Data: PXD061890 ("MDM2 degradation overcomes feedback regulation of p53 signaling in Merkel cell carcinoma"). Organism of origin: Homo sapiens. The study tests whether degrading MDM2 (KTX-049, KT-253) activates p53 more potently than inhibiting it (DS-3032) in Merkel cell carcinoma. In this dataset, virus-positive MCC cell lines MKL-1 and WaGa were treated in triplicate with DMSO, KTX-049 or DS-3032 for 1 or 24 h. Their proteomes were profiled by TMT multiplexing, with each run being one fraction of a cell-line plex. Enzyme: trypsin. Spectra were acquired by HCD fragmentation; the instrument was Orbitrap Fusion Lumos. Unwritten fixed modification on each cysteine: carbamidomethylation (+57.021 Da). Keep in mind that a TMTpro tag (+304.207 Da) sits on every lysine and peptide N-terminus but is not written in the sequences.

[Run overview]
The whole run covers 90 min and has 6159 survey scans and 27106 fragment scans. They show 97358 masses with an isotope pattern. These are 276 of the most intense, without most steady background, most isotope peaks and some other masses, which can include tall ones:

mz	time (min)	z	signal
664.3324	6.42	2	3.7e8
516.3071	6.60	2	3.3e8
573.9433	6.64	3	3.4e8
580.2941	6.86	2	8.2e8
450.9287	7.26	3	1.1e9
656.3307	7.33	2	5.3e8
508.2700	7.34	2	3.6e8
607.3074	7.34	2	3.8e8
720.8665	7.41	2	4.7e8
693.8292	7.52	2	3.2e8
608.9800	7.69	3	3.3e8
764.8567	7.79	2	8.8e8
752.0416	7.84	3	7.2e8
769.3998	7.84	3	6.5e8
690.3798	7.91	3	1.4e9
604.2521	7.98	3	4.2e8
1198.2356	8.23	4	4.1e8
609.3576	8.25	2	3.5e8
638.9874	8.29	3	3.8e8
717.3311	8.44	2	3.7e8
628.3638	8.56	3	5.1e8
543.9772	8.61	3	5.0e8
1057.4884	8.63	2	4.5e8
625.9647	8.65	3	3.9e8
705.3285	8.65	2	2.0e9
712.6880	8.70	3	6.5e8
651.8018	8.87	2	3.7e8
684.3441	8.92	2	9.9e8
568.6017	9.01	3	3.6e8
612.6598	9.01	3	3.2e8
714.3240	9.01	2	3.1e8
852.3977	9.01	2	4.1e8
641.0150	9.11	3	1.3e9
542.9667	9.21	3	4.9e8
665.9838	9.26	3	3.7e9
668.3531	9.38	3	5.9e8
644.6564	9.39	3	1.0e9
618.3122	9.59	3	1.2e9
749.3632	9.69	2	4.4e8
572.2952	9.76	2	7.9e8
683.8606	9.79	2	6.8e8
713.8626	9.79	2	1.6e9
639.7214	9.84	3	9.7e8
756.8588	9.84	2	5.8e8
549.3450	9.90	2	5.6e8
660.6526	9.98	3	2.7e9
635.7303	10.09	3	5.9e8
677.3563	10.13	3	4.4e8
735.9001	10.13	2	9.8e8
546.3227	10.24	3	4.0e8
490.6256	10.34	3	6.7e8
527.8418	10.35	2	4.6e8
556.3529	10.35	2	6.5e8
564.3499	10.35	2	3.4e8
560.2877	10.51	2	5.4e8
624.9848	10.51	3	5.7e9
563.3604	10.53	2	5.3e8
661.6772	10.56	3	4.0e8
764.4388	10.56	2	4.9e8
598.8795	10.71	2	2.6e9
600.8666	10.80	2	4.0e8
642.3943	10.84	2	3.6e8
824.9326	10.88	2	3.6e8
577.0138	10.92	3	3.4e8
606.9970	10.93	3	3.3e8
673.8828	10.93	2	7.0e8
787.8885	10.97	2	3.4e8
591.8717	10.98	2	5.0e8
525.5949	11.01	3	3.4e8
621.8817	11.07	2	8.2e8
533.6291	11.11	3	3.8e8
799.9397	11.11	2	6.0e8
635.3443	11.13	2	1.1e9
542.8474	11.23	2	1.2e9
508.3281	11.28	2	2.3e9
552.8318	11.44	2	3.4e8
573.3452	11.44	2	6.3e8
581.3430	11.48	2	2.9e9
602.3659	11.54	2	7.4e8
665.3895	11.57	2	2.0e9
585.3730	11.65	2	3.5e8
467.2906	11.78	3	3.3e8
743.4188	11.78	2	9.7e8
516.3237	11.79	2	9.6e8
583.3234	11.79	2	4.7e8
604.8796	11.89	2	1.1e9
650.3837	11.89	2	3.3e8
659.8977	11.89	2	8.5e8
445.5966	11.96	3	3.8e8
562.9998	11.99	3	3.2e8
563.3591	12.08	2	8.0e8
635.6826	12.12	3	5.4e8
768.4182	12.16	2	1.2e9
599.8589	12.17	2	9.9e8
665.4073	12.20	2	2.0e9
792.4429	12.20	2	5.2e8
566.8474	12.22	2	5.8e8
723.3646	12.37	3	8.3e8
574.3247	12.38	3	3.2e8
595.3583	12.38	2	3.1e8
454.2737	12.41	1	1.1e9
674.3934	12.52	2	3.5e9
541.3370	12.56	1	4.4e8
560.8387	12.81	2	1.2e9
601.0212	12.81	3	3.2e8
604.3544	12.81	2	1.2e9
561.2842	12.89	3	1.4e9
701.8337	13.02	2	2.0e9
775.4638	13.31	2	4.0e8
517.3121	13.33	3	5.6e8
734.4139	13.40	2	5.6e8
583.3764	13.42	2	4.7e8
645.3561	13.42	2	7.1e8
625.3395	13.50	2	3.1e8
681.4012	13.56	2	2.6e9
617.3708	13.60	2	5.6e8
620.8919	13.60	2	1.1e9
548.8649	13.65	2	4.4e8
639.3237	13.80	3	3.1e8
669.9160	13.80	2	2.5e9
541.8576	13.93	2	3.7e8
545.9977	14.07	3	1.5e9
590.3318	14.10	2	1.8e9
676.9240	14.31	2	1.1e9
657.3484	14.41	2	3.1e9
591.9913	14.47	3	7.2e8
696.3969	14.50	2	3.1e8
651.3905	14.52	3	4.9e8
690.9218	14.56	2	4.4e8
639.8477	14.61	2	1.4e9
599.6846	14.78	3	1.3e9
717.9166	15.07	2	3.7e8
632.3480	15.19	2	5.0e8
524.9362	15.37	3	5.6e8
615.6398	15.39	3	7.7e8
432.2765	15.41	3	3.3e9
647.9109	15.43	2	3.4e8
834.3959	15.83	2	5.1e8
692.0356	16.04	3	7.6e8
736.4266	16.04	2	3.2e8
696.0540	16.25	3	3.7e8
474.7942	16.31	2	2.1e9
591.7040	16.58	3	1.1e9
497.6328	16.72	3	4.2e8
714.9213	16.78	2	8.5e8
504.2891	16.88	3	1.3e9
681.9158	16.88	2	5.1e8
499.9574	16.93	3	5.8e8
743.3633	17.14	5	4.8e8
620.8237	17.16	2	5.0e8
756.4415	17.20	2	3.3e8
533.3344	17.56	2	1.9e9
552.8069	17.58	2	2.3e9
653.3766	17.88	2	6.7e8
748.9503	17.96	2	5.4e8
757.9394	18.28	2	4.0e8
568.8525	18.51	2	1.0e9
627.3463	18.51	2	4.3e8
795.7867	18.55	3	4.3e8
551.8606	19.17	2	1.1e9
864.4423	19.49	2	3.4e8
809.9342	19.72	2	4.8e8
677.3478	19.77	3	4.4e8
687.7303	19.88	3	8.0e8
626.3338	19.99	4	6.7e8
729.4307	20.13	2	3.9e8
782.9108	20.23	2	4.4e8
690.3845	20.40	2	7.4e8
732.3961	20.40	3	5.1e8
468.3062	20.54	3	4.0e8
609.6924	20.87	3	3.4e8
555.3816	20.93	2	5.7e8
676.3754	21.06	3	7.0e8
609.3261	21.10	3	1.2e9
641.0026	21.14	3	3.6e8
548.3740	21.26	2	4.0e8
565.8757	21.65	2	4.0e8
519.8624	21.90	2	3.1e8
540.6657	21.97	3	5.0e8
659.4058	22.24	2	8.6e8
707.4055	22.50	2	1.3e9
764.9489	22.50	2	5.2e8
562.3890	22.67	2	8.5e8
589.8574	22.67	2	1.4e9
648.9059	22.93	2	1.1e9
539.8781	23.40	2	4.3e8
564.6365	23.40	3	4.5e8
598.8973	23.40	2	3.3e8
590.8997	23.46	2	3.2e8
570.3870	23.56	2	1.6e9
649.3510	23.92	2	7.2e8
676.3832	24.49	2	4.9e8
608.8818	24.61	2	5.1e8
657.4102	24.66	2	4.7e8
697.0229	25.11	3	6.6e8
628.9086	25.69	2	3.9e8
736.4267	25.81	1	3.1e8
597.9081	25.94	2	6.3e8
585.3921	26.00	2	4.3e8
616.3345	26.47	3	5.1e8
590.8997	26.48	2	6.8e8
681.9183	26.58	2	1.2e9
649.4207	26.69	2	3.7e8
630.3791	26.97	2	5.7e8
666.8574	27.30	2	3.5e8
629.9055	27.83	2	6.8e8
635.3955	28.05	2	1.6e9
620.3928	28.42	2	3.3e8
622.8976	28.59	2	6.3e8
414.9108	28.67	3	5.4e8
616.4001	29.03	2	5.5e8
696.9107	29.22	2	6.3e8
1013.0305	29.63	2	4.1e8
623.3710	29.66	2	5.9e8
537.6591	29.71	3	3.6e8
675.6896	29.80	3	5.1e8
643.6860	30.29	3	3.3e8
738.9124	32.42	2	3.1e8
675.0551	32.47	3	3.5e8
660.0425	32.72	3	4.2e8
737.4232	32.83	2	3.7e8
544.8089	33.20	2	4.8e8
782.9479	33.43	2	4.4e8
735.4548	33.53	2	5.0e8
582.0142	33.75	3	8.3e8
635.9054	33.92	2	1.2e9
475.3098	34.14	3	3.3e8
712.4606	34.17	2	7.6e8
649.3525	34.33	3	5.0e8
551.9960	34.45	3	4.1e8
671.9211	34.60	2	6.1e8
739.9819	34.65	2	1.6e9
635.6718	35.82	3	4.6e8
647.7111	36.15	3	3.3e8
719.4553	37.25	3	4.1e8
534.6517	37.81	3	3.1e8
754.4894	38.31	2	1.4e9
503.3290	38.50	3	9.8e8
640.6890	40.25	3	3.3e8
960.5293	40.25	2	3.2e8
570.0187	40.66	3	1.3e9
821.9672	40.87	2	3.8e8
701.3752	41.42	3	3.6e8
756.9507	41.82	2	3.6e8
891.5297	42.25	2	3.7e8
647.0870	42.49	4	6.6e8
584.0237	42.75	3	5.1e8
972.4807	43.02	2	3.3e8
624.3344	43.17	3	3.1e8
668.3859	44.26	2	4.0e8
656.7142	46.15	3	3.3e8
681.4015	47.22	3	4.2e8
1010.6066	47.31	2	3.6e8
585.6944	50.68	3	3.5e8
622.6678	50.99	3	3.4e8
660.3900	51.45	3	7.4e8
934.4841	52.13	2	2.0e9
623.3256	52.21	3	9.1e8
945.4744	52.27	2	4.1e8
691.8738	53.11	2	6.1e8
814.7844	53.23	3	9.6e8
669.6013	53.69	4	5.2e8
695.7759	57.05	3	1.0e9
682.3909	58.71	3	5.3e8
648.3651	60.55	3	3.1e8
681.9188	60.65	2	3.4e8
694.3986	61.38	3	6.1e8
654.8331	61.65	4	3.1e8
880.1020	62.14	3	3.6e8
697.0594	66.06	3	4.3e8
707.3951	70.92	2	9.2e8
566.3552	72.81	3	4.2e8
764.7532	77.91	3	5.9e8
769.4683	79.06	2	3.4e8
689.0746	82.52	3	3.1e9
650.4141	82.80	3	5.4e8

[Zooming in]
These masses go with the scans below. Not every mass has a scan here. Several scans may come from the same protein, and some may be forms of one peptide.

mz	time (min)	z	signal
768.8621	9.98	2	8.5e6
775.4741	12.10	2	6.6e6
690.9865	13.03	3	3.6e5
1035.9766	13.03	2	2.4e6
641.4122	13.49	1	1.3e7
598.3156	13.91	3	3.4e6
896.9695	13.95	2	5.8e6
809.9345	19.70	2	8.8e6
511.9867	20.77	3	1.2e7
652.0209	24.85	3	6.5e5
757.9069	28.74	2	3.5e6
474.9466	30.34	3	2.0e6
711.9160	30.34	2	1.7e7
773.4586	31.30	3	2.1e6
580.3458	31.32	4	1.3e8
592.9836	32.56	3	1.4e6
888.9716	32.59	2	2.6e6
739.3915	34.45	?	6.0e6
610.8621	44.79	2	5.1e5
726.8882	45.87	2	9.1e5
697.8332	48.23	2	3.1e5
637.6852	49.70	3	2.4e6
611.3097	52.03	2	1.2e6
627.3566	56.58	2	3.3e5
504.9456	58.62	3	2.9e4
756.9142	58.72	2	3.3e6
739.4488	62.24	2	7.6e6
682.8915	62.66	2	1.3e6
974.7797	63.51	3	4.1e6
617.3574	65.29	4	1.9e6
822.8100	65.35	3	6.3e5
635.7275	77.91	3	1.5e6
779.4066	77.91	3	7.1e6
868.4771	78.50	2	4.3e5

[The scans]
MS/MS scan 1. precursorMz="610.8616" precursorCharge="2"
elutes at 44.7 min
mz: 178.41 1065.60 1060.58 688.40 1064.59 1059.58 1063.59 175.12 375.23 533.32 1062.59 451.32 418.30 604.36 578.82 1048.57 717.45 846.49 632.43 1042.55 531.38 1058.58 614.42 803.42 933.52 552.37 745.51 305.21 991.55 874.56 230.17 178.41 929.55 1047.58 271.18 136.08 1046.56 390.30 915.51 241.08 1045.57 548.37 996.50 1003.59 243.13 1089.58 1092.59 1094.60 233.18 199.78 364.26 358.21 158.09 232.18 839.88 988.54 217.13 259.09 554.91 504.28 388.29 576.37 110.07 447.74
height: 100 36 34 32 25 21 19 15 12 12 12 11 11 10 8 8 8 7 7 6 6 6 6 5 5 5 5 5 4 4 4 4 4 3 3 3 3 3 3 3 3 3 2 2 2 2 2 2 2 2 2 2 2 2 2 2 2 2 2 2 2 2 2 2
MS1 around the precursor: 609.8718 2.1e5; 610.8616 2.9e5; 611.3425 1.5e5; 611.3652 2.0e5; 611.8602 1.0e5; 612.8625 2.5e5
Leading candidate: LDALESLR
Reliability: very high, 99%
From: Clathrin heavy chain 2 (CLTCL1, P53675)
Peak assignments: 175.12 (y1) | 375.23 (y3) | 504.28 (y4) | 688.40 (y6) | 803.42 (y7) | 418.30 (b1) | 533.32 (b2) | 604.36 (b3) | 717.45 (b4) | 846.49 (b5) | 933.52 (b6) | 158.09 (y1-NH3) | 271.18 (y2-NH3) | 358.21 (y3-NH3) | 915.51 (b6-H2O) | 390.30 (a1) | 576.37 (a3) | 305.21 (whole tag)

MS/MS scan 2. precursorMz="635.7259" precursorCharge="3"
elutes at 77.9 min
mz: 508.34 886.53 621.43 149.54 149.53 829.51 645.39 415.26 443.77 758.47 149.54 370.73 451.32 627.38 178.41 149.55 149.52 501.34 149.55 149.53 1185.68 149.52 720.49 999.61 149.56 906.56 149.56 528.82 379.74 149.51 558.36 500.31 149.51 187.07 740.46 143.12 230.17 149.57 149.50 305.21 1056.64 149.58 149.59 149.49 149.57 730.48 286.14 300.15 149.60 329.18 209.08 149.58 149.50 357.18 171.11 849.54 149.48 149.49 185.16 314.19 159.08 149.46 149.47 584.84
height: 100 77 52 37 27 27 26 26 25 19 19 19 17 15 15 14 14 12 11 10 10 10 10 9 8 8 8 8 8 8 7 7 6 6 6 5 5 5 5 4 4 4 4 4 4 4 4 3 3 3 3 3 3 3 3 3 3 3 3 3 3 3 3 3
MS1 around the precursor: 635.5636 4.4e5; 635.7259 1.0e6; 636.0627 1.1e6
Leading candidate: PVGSLAGIGEVLGK
Reliability: very high, 99%
From: Barrier-to-autointegration factor (BANF1, O75531)
Peak assignments: 451.32 (y1) | 508.34 (y2) | 621.43 (y3) | 720.49 (y4) | 849.54 (y5) | 906.56 (y6) | 501.34 (b2) | 558.36 (b3) | 645.39 (b4) | 758.47 (b5) | 829.51 (b6) | 886.53 (b7) | 999.61 (b8) | 1056.64 (b9) | 1185.68 (b10) | 627.38 (b4-H2O) | 740.46 (b5-H2O) | 730.48 (a5) | 143.12 (internal-GI-CO) | 159.08 (internal-GE-CO) | 171.11 (internal-GI) | 187.07 (internal-GE) | 286.14 (internal-GEV) | 300.15 (internal-IGE) | 329.18 (internal-GSLA) | 357.18 (internal-GIGE) | 305.21 (whole tag)

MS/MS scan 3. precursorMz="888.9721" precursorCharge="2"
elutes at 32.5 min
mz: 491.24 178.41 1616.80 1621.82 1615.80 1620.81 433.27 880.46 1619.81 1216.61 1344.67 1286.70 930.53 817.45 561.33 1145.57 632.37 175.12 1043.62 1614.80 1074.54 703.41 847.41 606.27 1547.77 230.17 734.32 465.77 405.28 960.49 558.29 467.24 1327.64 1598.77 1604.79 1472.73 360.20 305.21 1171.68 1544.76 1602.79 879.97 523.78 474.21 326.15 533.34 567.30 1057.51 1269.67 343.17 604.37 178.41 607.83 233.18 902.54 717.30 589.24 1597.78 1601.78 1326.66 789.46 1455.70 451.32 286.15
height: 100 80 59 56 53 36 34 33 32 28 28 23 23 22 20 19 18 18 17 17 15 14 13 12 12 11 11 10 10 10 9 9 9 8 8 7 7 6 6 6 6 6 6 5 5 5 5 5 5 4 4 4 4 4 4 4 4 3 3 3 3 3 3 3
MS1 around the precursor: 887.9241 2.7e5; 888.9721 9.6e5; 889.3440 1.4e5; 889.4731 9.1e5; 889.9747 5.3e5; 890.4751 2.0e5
Leading candidate: QQAANLLQDMGQR
Reliability: very high, 99%
From: Cyclin-T1 (CCNT1, O60563)
Peak assignments: 175.12 (y1) | 360.20 (y3) | 491.24 (y4) | 606.27 (y5) | 734.32 (y6) | 847.41 (y7) | 960.49 (y8) | 1074.54 (y9) | 1145.57 (y10) | 1216.61 (y11) | 1344.67 (y12) | 433.27 (b1) | 561.33 (b2) | 632.37 (b3) | 703.41 (b4) | 817.45 (b5) | 930.53 (b6) | 1043.62 (b7) | 1171.68 (b8) | 1286.70 (b9) | 286.15 (y2-NH3) | 343.17 (y3-NH3) | 474.21 (y4-NH3) | 589.24 (y5-NH3) | 717.30 (y6-NH3) | 1057.51 (y9-NH3) | 1326.66 (y12-H2O) | 1327.64 (y12-NH3) | 1269.67 (b9-NH3) | 405.28 (a1) | 533.34 (a2) | 604.37 (a3) | 789.46 (a5) | 902.54 (a6) | 879.97 (prec-H2O^2) | 880.46 (prec-NH3^2) | 305.21 (whole tag)

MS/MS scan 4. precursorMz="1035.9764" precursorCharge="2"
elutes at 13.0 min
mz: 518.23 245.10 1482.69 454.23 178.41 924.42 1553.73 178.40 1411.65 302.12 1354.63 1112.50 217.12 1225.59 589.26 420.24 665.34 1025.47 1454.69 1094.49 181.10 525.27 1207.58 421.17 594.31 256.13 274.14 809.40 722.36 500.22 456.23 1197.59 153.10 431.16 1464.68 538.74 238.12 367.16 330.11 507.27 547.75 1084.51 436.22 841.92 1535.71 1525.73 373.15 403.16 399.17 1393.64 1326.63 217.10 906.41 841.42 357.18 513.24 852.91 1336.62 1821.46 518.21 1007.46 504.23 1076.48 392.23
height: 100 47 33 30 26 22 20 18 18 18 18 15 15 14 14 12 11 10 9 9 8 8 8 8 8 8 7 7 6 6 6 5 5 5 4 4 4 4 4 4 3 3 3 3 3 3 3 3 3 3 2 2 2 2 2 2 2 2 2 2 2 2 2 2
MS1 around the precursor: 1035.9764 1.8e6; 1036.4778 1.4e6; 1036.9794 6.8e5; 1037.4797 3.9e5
Leading candidate: DSSAGSDTSLEGAAPM(+15.99)GPT
Reliability: very high, 99%
From: NAD(+) hydrolase SARM1 (SARM1, Q6SZW1)
Peak assignments: 217.12 (y2) | 274.14 (y3) | 421.17 (y4) | 518.23 (y5) | 589.26 (y6) | 420.24 (b1) | 507.27 (b2) | 594.31 (b3) | 665.34 (b4) | 722.36 (b5) | 809.40 (b6) | 924.42 (b7) | 1025.47 (b8) | 1112.50 (b9) | 1225.59 (b10) | 1354.63 (b11) | 1411.65 (b12) | 1482.69 (b13) | 1553.73 (b14) | 256.13 (y3-H2O) | 357.18 (y4-CH4SO) | 403.16 (y4-H2O) | 454.23 (y5-CH4SO) | 500.22 (y5-H2O) | 525.27 (y6-CH4SO) | 906.41 (b7-H2O) | 1007.46 (b8-H2O) | 1094.49 (b9-H2O) | 1207.58 (b10-H2O) | 1336.62 (b11-H2O) | 1393.64 (b12-H2O) | 1464.68 (b13-H2O) | 1535.71 (b14-H2O) | 1084.51 (a9) | 1197.59 (a10) | 1326.63 (a11) | 1454.69 (a13) | 1525.73 (a14) | 217.10 (internal-PM(+15.99)-CO) | 245.10 (internal-PM(+15.99)) | 302.12 (internal-PM(+15.99)G) | 373.15 (internal-APM(+15.99)G) | 399.17 (internal-PM(+15.99)GP)

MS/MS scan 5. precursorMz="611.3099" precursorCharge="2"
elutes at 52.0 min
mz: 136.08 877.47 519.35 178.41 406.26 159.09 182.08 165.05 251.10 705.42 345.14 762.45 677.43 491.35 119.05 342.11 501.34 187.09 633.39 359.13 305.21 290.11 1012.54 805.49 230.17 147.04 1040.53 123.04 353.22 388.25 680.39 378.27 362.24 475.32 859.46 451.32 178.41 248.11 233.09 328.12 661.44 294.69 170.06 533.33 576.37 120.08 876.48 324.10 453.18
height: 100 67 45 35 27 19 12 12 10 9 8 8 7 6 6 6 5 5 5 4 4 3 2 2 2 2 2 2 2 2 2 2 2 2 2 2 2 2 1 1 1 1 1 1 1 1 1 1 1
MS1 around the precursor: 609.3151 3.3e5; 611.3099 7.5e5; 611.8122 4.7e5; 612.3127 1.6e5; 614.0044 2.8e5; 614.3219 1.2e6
Leading candidate: TLWGDYY
Reliability: very high, 99%
From: Elongation factor-like GTPase 1 (EFL1, Q7Z2Z2)
Peak assignments: 182.08 (y1) | 345.14 (y2) | 406.26 (b1) | 519.35 (b2) | 705.42 (b3) | 762.45 (b4) | 877.47 (b5) | 1040.53 (b6) | 501.34 (b2-H2O) | 859.46 (b5-H2O) | 378.27 (a1) | 491.35 (a2) | 677.43 (a3) | 1012.54 (a6) | 359.13 (internal-WGD) | 136.08 (imm. Y) | 159.09 (imm. W) | 305.21 (whole tag)

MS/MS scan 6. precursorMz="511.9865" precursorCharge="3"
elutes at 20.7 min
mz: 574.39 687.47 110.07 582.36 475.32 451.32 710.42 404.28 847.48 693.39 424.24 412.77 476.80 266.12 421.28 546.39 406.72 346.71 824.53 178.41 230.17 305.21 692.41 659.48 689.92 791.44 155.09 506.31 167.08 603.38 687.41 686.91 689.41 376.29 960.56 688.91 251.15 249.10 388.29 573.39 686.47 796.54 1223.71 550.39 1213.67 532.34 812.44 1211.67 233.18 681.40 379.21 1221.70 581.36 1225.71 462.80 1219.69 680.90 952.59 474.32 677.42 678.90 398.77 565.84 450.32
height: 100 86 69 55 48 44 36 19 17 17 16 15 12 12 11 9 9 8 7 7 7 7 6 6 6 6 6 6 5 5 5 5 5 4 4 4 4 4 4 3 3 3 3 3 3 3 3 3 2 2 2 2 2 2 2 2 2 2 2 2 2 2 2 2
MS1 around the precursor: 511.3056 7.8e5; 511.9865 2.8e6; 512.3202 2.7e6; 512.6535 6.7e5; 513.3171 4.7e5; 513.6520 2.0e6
Leading candidate: VAVIHQMK
Reliability: very high, 99%
From: Elongation factor-like GTPase 1 (EFL1, Q7Z2Z2)
Peak assignments: 451.32 (y1) | 582.36 (y2) | 710.42 (y3) | 847.48 (y4) | 424.24 (y4^2) | 960.56 (y5) | 565.84 (y7^2) | 404.28 (b1) | 475.32 (b2) | 574.39 (b3) | 687.47 (b4) | 824.53 (b5) | 412.77 (b5^2) | 952.59 (b6) | 476.80 (b6^2) | 692.41 (y3-H2O) | 693.39 (y3-NH3) | 376.29 (a1) | 546.39 (a3) | 659.48 (a4) | 796.54 (a5) | 506.31 (prec-NH3^3) | 251.15 (internal-IH) | 266.12 (internal-HQ) | 379.21 (internal-IHQ) | 110.07 (imm. H) | 305.21 (whole tag)

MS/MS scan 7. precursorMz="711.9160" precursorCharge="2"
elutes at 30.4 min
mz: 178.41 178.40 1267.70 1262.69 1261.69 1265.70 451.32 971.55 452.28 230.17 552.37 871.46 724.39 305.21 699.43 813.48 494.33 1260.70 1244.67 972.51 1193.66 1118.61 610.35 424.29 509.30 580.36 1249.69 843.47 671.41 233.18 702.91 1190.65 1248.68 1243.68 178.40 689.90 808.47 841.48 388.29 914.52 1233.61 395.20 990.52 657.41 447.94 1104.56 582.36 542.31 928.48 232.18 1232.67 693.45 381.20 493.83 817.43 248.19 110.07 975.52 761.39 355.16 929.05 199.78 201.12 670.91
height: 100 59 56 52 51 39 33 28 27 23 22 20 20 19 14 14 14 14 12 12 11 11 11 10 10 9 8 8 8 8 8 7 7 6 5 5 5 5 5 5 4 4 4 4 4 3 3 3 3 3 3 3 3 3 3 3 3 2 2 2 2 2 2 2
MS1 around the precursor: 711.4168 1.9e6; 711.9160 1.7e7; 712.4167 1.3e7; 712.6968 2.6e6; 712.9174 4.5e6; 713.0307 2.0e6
Leading candidate: FGTNFTK
Reliability: very high, 99%
From: Thioredoxin domain-containing protein 9 (TXNDC9, O14530)
Peak assignments: 451.32 (y1) | 552.37 (y2) | 699.43 (y3) | 813.48 (y4) | 914.52 (y5) | 971.55 (y6) | 452.28 (b1) | 509.30 (b2) | 610.35 (b3) | 724.39 (b4) | 871.46 (b5) | 972.51 (b6) | 424.29 (a1) | 582.36 (a3) | 843.47 (a5) | 702.91 (prec-H2O^2) | 305.21 (whole tag)

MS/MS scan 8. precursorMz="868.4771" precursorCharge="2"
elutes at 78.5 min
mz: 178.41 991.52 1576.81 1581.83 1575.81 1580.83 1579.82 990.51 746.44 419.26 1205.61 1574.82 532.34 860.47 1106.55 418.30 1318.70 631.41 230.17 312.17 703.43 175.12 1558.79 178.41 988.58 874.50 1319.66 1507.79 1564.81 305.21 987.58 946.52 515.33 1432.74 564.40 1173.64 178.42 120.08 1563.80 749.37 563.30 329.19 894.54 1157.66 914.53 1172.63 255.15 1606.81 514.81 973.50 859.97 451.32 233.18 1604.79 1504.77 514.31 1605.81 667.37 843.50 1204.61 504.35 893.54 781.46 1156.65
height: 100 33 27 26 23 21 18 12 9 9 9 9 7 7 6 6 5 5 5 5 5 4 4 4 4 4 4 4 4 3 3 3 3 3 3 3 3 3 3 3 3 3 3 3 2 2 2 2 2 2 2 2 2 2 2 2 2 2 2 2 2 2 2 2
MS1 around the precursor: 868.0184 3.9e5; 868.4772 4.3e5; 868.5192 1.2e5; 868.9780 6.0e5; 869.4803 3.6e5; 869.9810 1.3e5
Leading candidate: NIVDQIWSFGPR
Reliability: very high, 99%
From: Elongation factor-like GTPase 1 (EFL1, Q7Z2Z2)
Peak assignments: 175.12 (y1) | 329.19 (y3) | 563.30 (y5) | 749.37 (y6) | 990.51 (y8) | 1204.61 (y10) | 419.26 (b1) | 532.34 (b2) | 631.41 (b3) | 746.44 (b4) | 874.50 (b5) | 987.58 (b6) | 255.15 (y2-NH3) | 312.17 (y3-NH3) | 504.35 (a2) | 120.08 (imm. F) | 305.21 (whole tag)
Probable second peptide in the scan: LNVDEAFEQLVR (2+), giving 515.33 (y4) | 946.52 (b6) | 991.52 (y8) | 1106.55 (y9) | 1205.61 (y10) | 1319.66 (y11)

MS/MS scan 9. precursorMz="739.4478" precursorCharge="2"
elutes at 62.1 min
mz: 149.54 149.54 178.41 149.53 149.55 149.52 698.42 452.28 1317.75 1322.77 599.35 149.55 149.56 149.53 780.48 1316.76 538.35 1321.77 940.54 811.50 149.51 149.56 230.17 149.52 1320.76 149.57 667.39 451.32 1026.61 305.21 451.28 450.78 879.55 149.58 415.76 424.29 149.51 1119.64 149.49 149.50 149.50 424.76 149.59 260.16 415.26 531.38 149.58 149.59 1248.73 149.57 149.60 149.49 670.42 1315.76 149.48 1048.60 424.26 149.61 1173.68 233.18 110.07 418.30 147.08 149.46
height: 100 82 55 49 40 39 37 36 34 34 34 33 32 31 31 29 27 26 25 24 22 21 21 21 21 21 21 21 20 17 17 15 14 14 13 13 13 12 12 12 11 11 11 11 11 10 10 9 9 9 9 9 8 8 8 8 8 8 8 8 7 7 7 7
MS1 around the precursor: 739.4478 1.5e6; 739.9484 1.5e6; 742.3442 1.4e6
Leading candidate: FFVLESK
Reliability: very high, 99%
From: Isoform 3 of Methenyltetrahydrofolate synthase domain-containing protein (MTHFSD, Q2M296-3)
Peak assignments: 451.32 (y1) | 538.35 (y2) | 667.39 (y3) | 780.48 (y4) | 879.55 (y5) | 1026.61 (y6) | 452.28 (b1) | 599.35 (b2) | 698.42 (b3) | 811.50 (b4) | 940.54 (b5) | 424.29 (a1) | 670.42 (a3) | 305.21 (whole tag)

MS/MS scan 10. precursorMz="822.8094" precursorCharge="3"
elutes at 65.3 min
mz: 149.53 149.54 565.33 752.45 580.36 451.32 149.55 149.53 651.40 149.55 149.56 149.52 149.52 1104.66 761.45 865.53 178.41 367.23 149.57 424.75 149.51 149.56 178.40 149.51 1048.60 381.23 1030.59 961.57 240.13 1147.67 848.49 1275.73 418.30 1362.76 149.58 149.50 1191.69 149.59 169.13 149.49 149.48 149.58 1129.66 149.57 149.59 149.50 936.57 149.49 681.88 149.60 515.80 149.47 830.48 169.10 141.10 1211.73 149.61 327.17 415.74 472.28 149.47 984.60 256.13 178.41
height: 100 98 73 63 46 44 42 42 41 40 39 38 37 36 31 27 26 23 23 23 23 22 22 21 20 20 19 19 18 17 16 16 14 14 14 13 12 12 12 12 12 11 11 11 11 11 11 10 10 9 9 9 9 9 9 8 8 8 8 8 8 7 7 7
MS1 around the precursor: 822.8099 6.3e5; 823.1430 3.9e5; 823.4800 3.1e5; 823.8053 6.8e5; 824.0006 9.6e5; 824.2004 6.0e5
Leading candidate: LM(+15.99)PVSLSVQSPAALTAEK
Reliability: very high, 99%
From: Protein HIRA (HIRA, P54198)
Peak assignments: 451.32 (y1) | 580.36 (y2) | 651.40 (y3) | 752.45 (y4) | 865.53 (y5) | 936.57 (y6) | 1104.66 (y8) | 1191.69 (y9) | 418.30 (b1) | 565.33 (b2) | 761.45 (b4) | 848.49 (b5) | 961.57 (b6) | 1048.60 (b7) | 1147.67 (b8) | 1275.73 (b9) | 1362.76 (b10) | 830.48 (b5-H2O) | 984.60 (b7-CH4SO) | 1030.59 (b7-H2O) | 1129.66 (b8-H2O) | 1211.73 (b9-CH4SO) | 240.13 (internal-PAA) | 256.13 (internal-SPA) | 327.17 (internal-SPAA)

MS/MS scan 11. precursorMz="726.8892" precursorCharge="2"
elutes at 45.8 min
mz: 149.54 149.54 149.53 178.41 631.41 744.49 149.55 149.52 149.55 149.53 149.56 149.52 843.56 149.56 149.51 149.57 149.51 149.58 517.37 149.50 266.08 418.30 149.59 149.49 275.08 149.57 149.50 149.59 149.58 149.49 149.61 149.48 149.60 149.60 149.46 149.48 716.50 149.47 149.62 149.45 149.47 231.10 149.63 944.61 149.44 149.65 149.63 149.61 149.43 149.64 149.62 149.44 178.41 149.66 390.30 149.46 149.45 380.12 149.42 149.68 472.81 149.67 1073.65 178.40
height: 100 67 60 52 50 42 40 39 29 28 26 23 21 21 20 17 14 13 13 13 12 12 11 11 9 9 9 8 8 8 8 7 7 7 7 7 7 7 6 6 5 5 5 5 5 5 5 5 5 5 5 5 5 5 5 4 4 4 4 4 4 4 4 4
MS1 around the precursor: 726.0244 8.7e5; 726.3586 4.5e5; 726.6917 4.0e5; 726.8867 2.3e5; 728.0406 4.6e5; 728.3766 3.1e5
Leading candidate: LVNIVTENCS
Reliability: very high, 99%
From: Deubiquitinase OTUD6B (OTUD6B, Q8N6M0)
Peak assignments: 266.08 (y2) | 380.12 (y3) | 418.30 (b1) | 517.37 (b2) | 631.41 (b3) | 744.49 (b4) | 843.56 (b5) | 944.61 (b6) | 1073.65 (b7) | 390.30 (a1) | 716.50 (a4)

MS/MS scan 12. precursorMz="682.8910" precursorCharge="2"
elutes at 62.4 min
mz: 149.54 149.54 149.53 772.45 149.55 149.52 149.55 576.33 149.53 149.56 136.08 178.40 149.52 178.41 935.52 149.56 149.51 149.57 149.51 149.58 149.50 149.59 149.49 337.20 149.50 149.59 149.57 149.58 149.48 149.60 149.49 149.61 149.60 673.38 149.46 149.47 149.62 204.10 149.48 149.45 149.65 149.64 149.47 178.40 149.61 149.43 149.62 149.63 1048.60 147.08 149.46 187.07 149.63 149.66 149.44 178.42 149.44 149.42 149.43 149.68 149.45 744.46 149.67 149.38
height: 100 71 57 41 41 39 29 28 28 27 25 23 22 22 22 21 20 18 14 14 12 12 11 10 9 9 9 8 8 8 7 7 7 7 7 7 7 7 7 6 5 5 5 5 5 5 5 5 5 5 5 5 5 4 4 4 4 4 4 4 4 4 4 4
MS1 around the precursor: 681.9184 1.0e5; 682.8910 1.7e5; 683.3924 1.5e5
Leading candidate: VGDPVYLLGQ
Reliability: very high, 99%
From: Mitochondrial amidoxime-reducing component 1 (MTARC1, Q5VT66)
Peak assignments: 147.08 (y1) | 204.10 (y2) | 576.33 (b3) | 673.38 (b4) | 772.45 (b5) | 935.52 (b6) | 1048.60 (b7) | 187.07 (y2-NH3) | 744.46 (a5) | 136.08 (imm. Y)

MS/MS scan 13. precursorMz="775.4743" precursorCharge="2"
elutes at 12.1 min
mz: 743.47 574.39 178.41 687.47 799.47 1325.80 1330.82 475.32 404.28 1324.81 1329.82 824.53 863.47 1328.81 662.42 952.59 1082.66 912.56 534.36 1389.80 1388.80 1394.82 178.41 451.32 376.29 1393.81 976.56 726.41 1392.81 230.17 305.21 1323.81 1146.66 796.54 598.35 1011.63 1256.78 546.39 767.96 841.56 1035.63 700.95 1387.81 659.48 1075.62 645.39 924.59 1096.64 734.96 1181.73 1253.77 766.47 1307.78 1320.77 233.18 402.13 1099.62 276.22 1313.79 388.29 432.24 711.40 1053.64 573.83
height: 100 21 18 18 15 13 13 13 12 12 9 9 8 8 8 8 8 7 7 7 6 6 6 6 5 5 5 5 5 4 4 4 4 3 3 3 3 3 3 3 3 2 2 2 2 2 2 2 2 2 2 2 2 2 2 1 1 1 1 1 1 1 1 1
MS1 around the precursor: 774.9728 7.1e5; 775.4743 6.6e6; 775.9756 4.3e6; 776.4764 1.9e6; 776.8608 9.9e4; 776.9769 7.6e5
Relative to scan 6, the neutral mass is about 16.00 Da heavier. Recurring here: that scan's b1, b2, b3, b4, b5, b6 and y1. Moved by the same mass, divided by the ion's charge: scan 6's y2 to 598.35, y3 to 726.41, y4 to 863.47, y4^2 to 432.24, y5 to 976.56.
Leading candidate: VAVIHQM(+15.99)K
Reliability: very high, 99%
From: Elongation factor-like GTPase 1 (EFL1, Q7Z2Z2)
Peak assignments: 451.32 (y1) | 598.35 (y2) | 726.41 (y3) | 863.47 (y4) | 432.24 (y4^2) | 976.56 (y5) | 1075.62 (y6) | 1146.66 (y7) | 573.83 (y7^2) | 404.28 (b1) | 475.32 (b2) | 574.39 (b3) | 687.47 (b4) | 824.53 (b5) | 952.59 (b6) | 1099.62 (b7) | 534.36 (y2-CH4SO) | 662.42 (y3-CH4SO) | 799.47 (y4-CH4SO) | 912.56 (y5-CH4SO) | 1011.63 (y6-CH4SO) | 1082.66 (y7-CH4SO) | 1035.63 (b7-CH4SO) | 376.29 (a1) | 546.39 (a3) | 659.48 (a4) | 796.54 (a5) | 924.59 (a6) | 743.47 (prec-CH4SO^2) | 766.47 (prec-H2O^2) | 305.21 (whole tag)

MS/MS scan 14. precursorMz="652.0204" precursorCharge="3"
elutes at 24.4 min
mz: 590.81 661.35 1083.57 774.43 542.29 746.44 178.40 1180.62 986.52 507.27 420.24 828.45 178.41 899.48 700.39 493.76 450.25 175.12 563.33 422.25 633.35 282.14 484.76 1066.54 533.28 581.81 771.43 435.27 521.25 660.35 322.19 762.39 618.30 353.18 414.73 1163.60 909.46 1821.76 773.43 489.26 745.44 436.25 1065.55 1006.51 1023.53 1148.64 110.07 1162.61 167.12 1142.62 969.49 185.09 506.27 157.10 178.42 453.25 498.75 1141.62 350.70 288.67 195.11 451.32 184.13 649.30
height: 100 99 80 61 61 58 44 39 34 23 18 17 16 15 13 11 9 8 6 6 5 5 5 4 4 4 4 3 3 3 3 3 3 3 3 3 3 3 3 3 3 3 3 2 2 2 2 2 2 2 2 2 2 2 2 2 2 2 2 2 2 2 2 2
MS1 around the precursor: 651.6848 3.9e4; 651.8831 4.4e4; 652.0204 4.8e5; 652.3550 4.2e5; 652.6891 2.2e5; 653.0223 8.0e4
Leading candidate: DSPGIPPSAGAHQLFR
Reliability: very high, 99%
From: Ribosomal protein S6 kinase alpha-1 (RPS6KA1, Q15418)
Peak assignments: 175.12 (y1) | 322.19 (y2) | 435.27 (y3) | 563.33 (y4) | 700.39 (y5) | 350.70 (y5^2) | 771.43 (y6) | 828.45 (y7) | 414.73 (y7^2) | 899.48 (y8) | 450.25 (y8^2) | 986.52 (y9) | 493.76 (y9^2) | 1083.57 (y10) | 542.29 (y10^2) | 1180.62 (y11) | 590.81 (y11^2) | 420.24 (b1) | 507.27 (b2) | 661.35 (b4) | 774.43 (b5) | 969.49 (y9-NH3) | 484.76 (y9-H2O^2) | 1065.55 (y10-H2O) | 1066.54 (y10-NH3) | 533.28 (y10-H2O^2) | 1162.61 (y11-H2O) | 1163.60 (y11-NH3) | 581.81 (y11-H2O^2) | 489.26 (b2-H2O) | 633.35 (a4) | 746.44 (a5) | 157.10 (internal-SP-CO) | 167.12 (internal-PP-CO) | 185.09 (internal-SP) | 195.11 (internal-PP) | 282.14 (internal-PPS) | 353.18 (internal-PPSA) | 521.25 (internal-PSAGAH) | 110.07 (imm. H)

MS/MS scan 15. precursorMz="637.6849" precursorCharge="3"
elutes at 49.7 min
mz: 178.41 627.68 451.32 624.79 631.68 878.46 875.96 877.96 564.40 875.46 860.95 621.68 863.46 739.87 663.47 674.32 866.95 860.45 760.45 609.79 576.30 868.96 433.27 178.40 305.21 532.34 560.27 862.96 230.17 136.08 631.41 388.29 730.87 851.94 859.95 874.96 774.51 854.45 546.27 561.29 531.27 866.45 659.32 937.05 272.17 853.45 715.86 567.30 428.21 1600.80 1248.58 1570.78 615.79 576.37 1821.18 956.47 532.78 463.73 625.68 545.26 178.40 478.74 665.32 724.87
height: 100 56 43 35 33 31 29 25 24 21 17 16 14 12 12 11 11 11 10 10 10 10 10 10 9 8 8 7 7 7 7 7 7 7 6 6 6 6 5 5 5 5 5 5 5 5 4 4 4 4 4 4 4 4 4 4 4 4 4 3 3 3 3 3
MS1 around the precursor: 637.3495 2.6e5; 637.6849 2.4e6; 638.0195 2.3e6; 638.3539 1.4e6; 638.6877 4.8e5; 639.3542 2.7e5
Leading candidate: unassigned

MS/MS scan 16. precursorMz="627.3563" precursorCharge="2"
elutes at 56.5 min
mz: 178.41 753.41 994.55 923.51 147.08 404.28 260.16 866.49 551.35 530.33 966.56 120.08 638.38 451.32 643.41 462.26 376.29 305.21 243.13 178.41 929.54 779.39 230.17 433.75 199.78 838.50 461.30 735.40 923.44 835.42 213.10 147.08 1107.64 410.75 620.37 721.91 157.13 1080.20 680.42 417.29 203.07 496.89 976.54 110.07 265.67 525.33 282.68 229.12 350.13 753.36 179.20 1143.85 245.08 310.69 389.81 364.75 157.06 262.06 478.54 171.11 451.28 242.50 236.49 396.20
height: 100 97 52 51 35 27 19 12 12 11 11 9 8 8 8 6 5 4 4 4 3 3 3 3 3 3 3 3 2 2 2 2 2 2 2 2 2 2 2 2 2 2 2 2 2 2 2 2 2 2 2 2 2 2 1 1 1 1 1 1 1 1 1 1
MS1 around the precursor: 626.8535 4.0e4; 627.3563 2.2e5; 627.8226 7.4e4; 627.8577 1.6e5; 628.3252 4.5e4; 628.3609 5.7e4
Leading candidate: VFSDIGAIQ
Reliability: very high, 99%
From: NAD(+) hydrolase SARM1 (SARM1, Q6SZW1)
Peak assignments: 147.08 (y1) | 260.16 (y2) | 404.28 (b1) | 551.35 (b2) | 638.38 (b3) | 753.41 (b4) | 866.49 (b5) | 923.51 (b6) | 994.55 (b7) | 1107.64 (b8) | 243.13 (y2-NH3) | 620.37 (b3-H2O) | 735.40 (b4-H2O) | 976.54 (b7-H2O) | 376.29 (a1) | 838.50 (a5) | 966.56 (a7) | 171.11 (internal-IG) | 203.07 (internal-SD) | 229.12 (internal-DI) | 350.13 (internal-FSD) | 120.08 (imm. F) | 305.21 (whole tag)

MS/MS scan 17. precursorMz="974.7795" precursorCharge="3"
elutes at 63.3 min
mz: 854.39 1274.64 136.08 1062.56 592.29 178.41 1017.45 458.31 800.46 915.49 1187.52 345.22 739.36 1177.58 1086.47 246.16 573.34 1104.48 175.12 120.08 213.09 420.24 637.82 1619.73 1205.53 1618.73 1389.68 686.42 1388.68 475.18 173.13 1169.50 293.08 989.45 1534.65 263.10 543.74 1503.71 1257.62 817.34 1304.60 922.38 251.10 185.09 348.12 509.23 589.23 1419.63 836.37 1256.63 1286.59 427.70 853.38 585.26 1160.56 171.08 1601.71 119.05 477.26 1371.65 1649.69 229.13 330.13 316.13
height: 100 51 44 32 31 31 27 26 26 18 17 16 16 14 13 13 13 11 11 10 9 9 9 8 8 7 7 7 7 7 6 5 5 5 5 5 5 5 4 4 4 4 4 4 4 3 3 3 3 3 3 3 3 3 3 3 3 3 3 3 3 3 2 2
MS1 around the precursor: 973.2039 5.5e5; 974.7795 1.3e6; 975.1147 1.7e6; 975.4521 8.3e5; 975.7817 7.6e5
Leading candidate: DGDFDYSTVDDNPDFDNLDIVAR
Reliability: very high, 99%
From: Coiled-coil domain-containing protein 97 (CCDC97, Q96F63)
Peak assignments: 175.12 (y1) | 246.16 (y2) | 345.22 (y3) | 458.31 (y4) | 573.34 (y5) | 686.42 (y6) | 800.46 (y7) | 915.49 (y8) | 1062.56 (y9) | 1177.58 (y10) | 1274.64 (y11) | 637.82 (y11^2) | 1388.68 (y12) | 1503.71 (y13) | 1618.73 (y14) | 420.24 (b1) | 477.26 (b2) | 592.29 (b3) | 739.36 (b4) | 854.39 (b5) | 1017.45 (b6) | 1104.48 (b7) | 1205.53 (b8) | 1304.60 (b9) | 1419.63 (b10) | 1534.65 (b11) | 229.13 (y2-NH3) | 1160.56 (y10-NH3) | 1256.63 (y11-H2O) | 1371.65 (y12-NH3) | 1601.71 (y14-NH3) | 836.37 (b5-H2O) | 1086.47 (b7-H2O) | 1187.52 (b8-H2O) | 1286.59 (b9-H2O) | 989.45 (a6) | 185.09 (internal-PD-CO) | 213.09 (internal-PD) | 251.10 (internal-YS) | 263.10 (internal-DF) | 330.13 (internal-VDD) | 475.18 (internal-PDFD) | 589.23 (internal-PDFDN) | 120.08 (imm. F) | 136.08 (imm. Y) | 1257.62 (y11-H2O+i) | 1389.68 (y12+i) | 1619.73 (y14+i)

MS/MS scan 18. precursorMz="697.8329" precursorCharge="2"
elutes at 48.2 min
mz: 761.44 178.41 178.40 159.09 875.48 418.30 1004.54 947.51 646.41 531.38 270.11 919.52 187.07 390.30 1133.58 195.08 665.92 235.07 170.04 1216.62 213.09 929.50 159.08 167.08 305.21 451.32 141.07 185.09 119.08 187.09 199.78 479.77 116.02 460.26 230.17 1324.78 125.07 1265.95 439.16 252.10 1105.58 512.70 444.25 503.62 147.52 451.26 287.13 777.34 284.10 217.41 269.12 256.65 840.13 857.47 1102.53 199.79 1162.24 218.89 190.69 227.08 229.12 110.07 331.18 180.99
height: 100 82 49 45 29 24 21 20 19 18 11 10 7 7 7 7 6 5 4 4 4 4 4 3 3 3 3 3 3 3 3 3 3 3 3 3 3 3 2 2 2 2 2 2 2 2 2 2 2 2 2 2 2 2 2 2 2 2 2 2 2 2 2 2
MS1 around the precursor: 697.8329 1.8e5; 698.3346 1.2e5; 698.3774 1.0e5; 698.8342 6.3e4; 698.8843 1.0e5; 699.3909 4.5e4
Leading candidate: no peptide assigned

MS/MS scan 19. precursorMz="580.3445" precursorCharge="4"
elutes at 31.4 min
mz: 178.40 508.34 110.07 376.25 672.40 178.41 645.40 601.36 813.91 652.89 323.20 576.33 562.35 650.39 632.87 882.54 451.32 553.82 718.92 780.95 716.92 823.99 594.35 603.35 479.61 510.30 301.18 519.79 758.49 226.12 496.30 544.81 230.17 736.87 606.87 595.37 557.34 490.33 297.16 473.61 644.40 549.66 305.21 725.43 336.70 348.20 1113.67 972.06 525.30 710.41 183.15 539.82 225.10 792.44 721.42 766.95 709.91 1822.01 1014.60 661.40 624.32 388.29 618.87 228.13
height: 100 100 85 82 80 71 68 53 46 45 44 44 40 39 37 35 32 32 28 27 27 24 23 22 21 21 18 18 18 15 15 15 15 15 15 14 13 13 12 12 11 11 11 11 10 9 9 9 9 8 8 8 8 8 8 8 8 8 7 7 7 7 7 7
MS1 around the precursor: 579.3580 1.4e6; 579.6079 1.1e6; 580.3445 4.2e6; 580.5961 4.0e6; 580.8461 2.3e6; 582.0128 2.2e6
Leading candidate: APQAPLHSVVQQLHGK
Reliability: very high, 99%
From: Ribosomal protein S6 kinase alpha-1 (RPS6KA1, Q15418)
Peak assignments: 451.32 (y1) | 508.34 (y2) | 645.40 (y3) | 323.20 (y3^2) | 758.49 (y4) | 1014.60 (y6) | 1113.67 (y7) | 557.34 (y7^2) | 606.87 (y8^2) | 650.39 (y9^2) | 718.92 (y10^2) | 479.61 (y10^3) | 823.99 (y12^2) | 549.66 (y12^3) | 972.06 (y15^2) | 376.25 (b1) | 601.36 (b3) | 672.40 (b4) | 882.54 (b6) | 510.30 (b7^2) | 553.82 (b8^2) | 603.35 (b9^2) | 652.89 (b10^2) | 716.92 (b11^2) | 780.95 (b12^2) | 490.33 (y2-H2O) | 709.91 (y10-H2O^2) | 710.41 (y10-NH3^2) | 766.95 (y11-NH3^2) | 544.81 (b8-H2O^2) | 594.35 (b9-H2O^2) | 644.40 (a4) | 225.10 (internal-HS) | 226.12 (internal-PQ) | 228.13 (internal-VQ) | 297.16 (internal-PQA) | 348.20 (internal-PLH) | 110.07 (imm. H) | 305.21 (whole tag)

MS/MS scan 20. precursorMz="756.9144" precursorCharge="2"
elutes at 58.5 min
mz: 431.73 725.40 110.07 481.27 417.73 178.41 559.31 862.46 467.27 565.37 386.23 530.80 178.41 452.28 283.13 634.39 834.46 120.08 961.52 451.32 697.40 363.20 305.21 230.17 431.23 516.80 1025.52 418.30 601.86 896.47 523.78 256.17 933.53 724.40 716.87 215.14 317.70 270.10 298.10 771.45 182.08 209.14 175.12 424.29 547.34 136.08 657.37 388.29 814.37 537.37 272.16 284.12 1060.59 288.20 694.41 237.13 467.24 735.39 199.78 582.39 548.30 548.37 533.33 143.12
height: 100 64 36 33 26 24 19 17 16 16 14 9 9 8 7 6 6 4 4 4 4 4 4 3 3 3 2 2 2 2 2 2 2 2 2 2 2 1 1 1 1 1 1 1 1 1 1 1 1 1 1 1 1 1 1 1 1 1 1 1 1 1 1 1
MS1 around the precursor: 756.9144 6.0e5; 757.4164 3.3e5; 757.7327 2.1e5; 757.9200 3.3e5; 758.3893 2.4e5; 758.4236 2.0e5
Leading candidate: FICHVVGITY
Reliability: very high, 99%
From: Eukaryotic translation initiation factor 3 subunit K (EIF3K, Q9UBQ5)
Peak assignments: 182.08 (y1) | 283.13 (y2) | 452.28 (b1) | 565.37 (b2) | 725.40 (b3) | 862.46 (b4) | 961.52 (b5) | 481.27 (b5^2) | 1060.59 (b6) | 530.80 (b6^2) | 559.31 (b7^2) | 657.37 (b9-H2O^2) | 424.29 (a1) | 537.37 (a2) | 697.40 (a3) | 834.46 (a4) | 933.53 (a5) | 209.14 (internal-HV-CO) | 215.14 (internal-IT) | 237.13 (internal-HV) | 256.17 (internal-VVG) | 270.10 (internal-CH-CO) | 272.16 (internal-GIT) | 298.10 (internal-CH) | 110.07 (imm. H) | 120.08 (imm. F) | 136.08 (imm. Y) | 305.21 (whole tag)

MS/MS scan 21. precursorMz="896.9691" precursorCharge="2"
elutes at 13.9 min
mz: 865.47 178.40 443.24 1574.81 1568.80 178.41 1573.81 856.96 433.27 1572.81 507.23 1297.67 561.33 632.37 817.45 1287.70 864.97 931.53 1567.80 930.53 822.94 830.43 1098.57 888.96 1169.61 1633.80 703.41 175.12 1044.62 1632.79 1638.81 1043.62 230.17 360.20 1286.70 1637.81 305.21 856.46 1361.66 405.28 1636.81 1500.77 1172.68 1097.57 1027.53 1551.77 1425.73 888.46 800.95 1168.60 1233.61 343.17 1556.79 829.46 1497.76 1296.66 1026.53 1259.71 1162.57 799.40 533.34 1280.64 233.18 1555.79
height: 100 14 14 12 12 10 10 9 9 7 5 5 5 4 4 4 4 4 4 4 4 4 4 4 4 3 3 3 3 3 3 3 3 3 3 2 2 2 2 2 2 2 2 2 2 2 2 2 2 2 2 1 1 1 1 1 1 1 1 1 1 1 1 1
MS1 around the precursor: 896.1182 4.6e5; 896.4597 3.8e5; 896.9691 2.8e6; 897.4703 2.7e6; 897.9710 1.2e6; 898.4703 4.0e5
Compared with scan 3, the neutral mass is about 15.99 Da heavier. The peaks in common include that scan's b3, b4, b5, b6, b7, b9, y1 and y3. Shifted by that mass: that scan's y4 to 507.23.
Leading candidate: QQAANLLQDM(+15.99)GQR
Reliability: very high, 99%
From: Cyclin-T1 (CCNT1, O60563)
Peak assignments: 175.12 (y1) | 360.20 (y3) | 507.23 (y4) | 433.27 (b1) | 561.33 (b2) | 632.37 (b3) | 703.41 (b4) | 817.45 (b5) | 930.53 (b6) | 1043.62 (b7) | 1286.70 (b9) | 343.17 (y3-NH3) | 443.24 (y4-CH4SO) | 799.40 (y7-CH4SO) | 1026.53 (y9-CH4SO) | 1097.57 (y10-CH4SO) | 1168.60 (y11-CH4SO) | 1296.66 (y12-CH4SO) | 405.28 (a1) | 533.34 (a2) | 864.97 (prec-CH4SO^2) | 305.21 (whole tag) | 931.53 (b6+i) | 1044.62 (b7+i)

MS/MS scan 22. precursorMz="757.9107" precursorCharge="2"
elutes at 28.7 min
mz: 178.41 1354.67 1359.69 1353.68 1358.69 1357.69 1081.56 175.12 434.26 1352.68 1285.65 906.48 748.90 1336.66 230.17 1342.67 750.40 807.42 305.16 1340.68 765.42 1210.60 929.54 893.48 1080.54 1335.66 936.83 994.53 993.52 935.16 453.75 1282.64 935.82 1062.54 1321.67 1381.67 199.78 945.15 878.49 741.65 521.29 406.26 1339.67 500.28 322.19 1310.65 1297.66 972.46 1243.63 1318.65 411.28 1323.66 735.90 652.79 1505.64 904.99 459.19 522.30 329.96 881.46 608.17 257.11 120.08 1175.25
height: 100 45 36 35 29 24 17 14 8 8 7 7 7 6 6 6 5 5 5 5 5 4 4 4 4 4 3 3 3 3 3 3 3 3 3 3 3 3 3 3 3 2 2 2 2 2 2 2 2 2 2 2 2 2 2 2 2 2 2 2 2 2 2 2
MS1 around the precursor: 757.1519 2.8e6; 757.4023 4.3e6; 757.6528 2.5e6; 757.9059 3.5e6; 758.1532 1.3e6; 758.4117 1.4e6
Leading candidate: ESTQGVSSLFR
Reliability: very high, 99%
From: Sorting nexin-29 (SNX29, Q8TEQ0)
Peak assignments: 175.12 (y1) | 322.19 (y2) | 522.30 (y4) | 765.42 (y7) | 893.48 (y8) | 994.53 (y9) | 1081.56 (y10) | 434.26 (b1) | 521.29 (b2) | 750.40 (b4) | 807.42 (b5) | 906.48 (b6) | 993.52 (b7) | 1080.54 (b8) | 305.16 (y2-NH3) | 1062.54 (b8-H2O) | 406.26 (a1) | 878.49 (a6) | 748.90 (prec-H2O^2) | 120.08 (imm. F)

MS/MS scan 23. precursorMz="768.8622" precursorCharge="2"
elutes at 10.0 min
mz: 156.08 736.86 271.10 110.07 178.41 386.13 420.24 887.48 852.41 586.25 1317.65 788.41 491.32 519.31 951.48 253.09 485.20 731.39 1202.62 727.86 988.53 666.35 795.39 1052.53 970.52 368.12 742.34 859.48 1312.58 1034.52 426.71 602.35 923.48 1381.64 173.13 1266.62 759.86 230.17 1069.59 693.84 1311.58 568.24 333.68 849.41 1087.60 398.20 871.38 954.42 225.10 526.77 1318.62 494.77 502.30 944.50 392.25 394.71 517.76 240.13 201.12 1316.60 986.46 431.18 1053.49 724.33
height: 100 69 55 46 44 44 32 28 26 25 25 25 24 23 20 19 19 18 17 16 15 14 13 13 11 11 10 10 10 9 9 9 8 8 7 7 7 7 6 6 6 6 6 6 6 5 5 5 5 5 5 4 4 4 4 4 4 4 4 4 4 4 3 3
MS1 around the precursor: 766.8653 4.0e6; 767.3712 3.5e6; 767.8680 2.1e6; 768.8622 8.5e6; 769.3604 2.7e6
Leading candidate: DVM(+15.99)EGVTVDDH
Reliability: very high, 99%
From: DBIRD complex subunit ZNF326 (ZNF326, Q5BKZ1)
Peak assignments: 156.08 (y1) | 271.10 (y2) | 386.13 (y3) | 485.20 (y4) | 586.25 (y5) | 742.34 (y7) | 871.38 (y8) | 420.24 (b1) | 519.31 (b2) | 666.35 (b3) | 795.39 (b4) | 852.41 (b5) | 951.48 (b6) | 1052.53 (b7) | 1266.62 (b9) | 1381.64 (b10) | 253.09 (y2-H2O) | 368.12 (y3-H2O) | 568.24 (y5-H2O) | 724.33 (y7-H2O) | 954.42 (y9-CH4SO) | 1053.49 (y10-CH4SO) | 602.35 (b3-CH4SO) | 731.39 (b4-CH4SO) | 788.41 (b5-CH4SO) | 887.48 (b6-CH4SO) | 988.53 (b7-CH4SO) | 1034.52 (b7-H2O) | 1087.60 (b8-CH4SO) | 1202.62 (b9-CH4SO) | 1317.65 (b10-CH4SO) | 392.25 (a1) | 491.32 (a2) | 923.48 (a6) | 736.86 (prec-CH4SO^2) | 759.86 (prec-H2O^2) | 173.13 (internal-VT-CO) | 201.12 (internal-VT) | 431.18 (internal-TVDD) | 110.07 (imm. H)

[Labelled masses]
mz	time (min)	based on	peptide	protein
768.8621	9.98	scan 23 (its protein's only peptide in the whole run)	DVM(+15.99)EGVTVDDH	ZNF326 (rests on one peptide)
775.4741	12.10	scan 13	VAVIHQM(+15.99)K	EFL1
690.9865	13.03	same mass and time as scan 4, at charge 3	DSSAGSDTSLEGAAPM(+15.99)GPT	SARM1
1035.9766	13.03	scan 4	DSSAGSDTSLEGAAPM(+15.99)GPT	SARM1
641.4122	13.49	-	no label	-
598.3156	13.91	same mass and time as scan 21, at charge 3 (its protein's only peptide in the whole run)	QQAANLLQDM(+15.99)GQR	CCNT1 (rests on one peptide)
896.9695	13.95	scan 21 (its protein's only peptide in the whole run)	QQAANLLQDM(+15.99)GQR	CCNT1 (rests on one peptide)
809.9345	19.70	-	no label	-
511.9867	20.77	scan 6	VAVIHQMK	EFL1
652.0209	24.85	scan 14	DSPGIPPSAGAHQLFR	RPS6KA1
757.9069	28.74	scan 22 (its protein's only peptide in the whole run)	ESTQGVSSLFR	SNX29 (rests on one peptide)
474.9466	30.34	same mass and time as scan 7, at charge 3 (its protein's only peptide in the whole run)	FGTNFTK	TXNDC9 (rests on one peptide)
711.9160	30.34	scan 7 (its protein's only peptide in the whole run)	FGTNFTK	TXNDC9 (rests on one peptide)
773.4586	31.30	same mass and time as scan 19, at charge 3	APQAPLHSVVQQLHGK	RPS6KA1
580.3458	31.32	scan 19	APQAPLHSVVQQLHGK	RPS6KA1
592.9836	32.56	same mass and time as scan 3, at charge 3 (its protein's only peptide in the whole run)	QQAANLLQDMGQR	CCNT1 (rests on one peptide)
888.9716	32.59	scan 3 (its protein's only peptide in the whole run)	QQAANLLQDMGQR	CCNT1 (rests on one peptide)
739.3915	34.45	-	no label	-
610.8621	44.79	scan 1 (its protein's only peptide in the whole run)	LDALESLR	CLTCL1 (rests on one peptide)
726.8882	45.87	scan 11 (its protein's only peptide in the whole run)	LVNIVTENCS	OTUD6B (rests on one peptide)
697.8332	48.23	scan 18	no label	-
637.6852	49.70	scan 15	no label	-
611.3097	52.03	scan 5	TLWGDYY	EFL1
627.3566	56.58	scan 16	VFSDIGAIQ	SARM1
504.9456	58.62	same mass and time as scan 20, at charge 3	FICHVVGITY	EIF3K
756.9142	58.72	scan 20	FICHVVGITY	EIF3K
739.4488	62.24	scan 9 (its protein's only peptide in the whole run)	FFVLESK	MTHFSD (rests on one peptide)
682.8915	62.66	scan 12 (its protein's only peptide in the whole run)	VGDPVYLLGQ	MTARC1 (rests on one peptide)
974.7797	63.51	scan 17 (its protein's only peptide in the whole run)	DGDFDYSTVDDNPDFDNLDIVAR	CCDC97 (rests on one peptide)
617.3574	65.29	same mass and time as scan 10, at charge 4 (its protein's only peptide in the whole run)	LM(+15.99)PVSLSVQSPAALTAEK	HIRA (rests on one peptide)
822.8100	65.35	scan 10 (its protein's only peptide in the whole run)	LM(+15.99)PVSLSVQSPAALTAEK	HIRA (rests on one peptide)
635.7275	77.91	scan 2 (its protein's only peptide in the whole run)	PVGSLAGIGEVLGK	BANF1 (rests on one peptide)
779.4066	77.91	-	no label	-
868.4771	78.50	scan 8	NIVDQIWSFGPR	EFL1

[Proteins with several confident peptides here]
- Scans 4 and 16: 2 peptides of NAD(+) hydrolase SARM1 (SARM1, Q6SZW1). These scans cover residues 364-372 and 706-724 of its 724 residues.
- Scans 5, 6, 8 and 13: 3 peptides of Elongation factor-like GTPase 1 (EFL1, Q7Z2Z2). These scans cover residues 266-272, 715-722 and 818-829 of its 1120 residues.
- Scans 14 and 19: 2 peptides of Ribosomal protein S6 kinase alpha-1 (RPS6KA1, Q15418). These scans cover residues 362-377 and 395-410 of its 735 residues.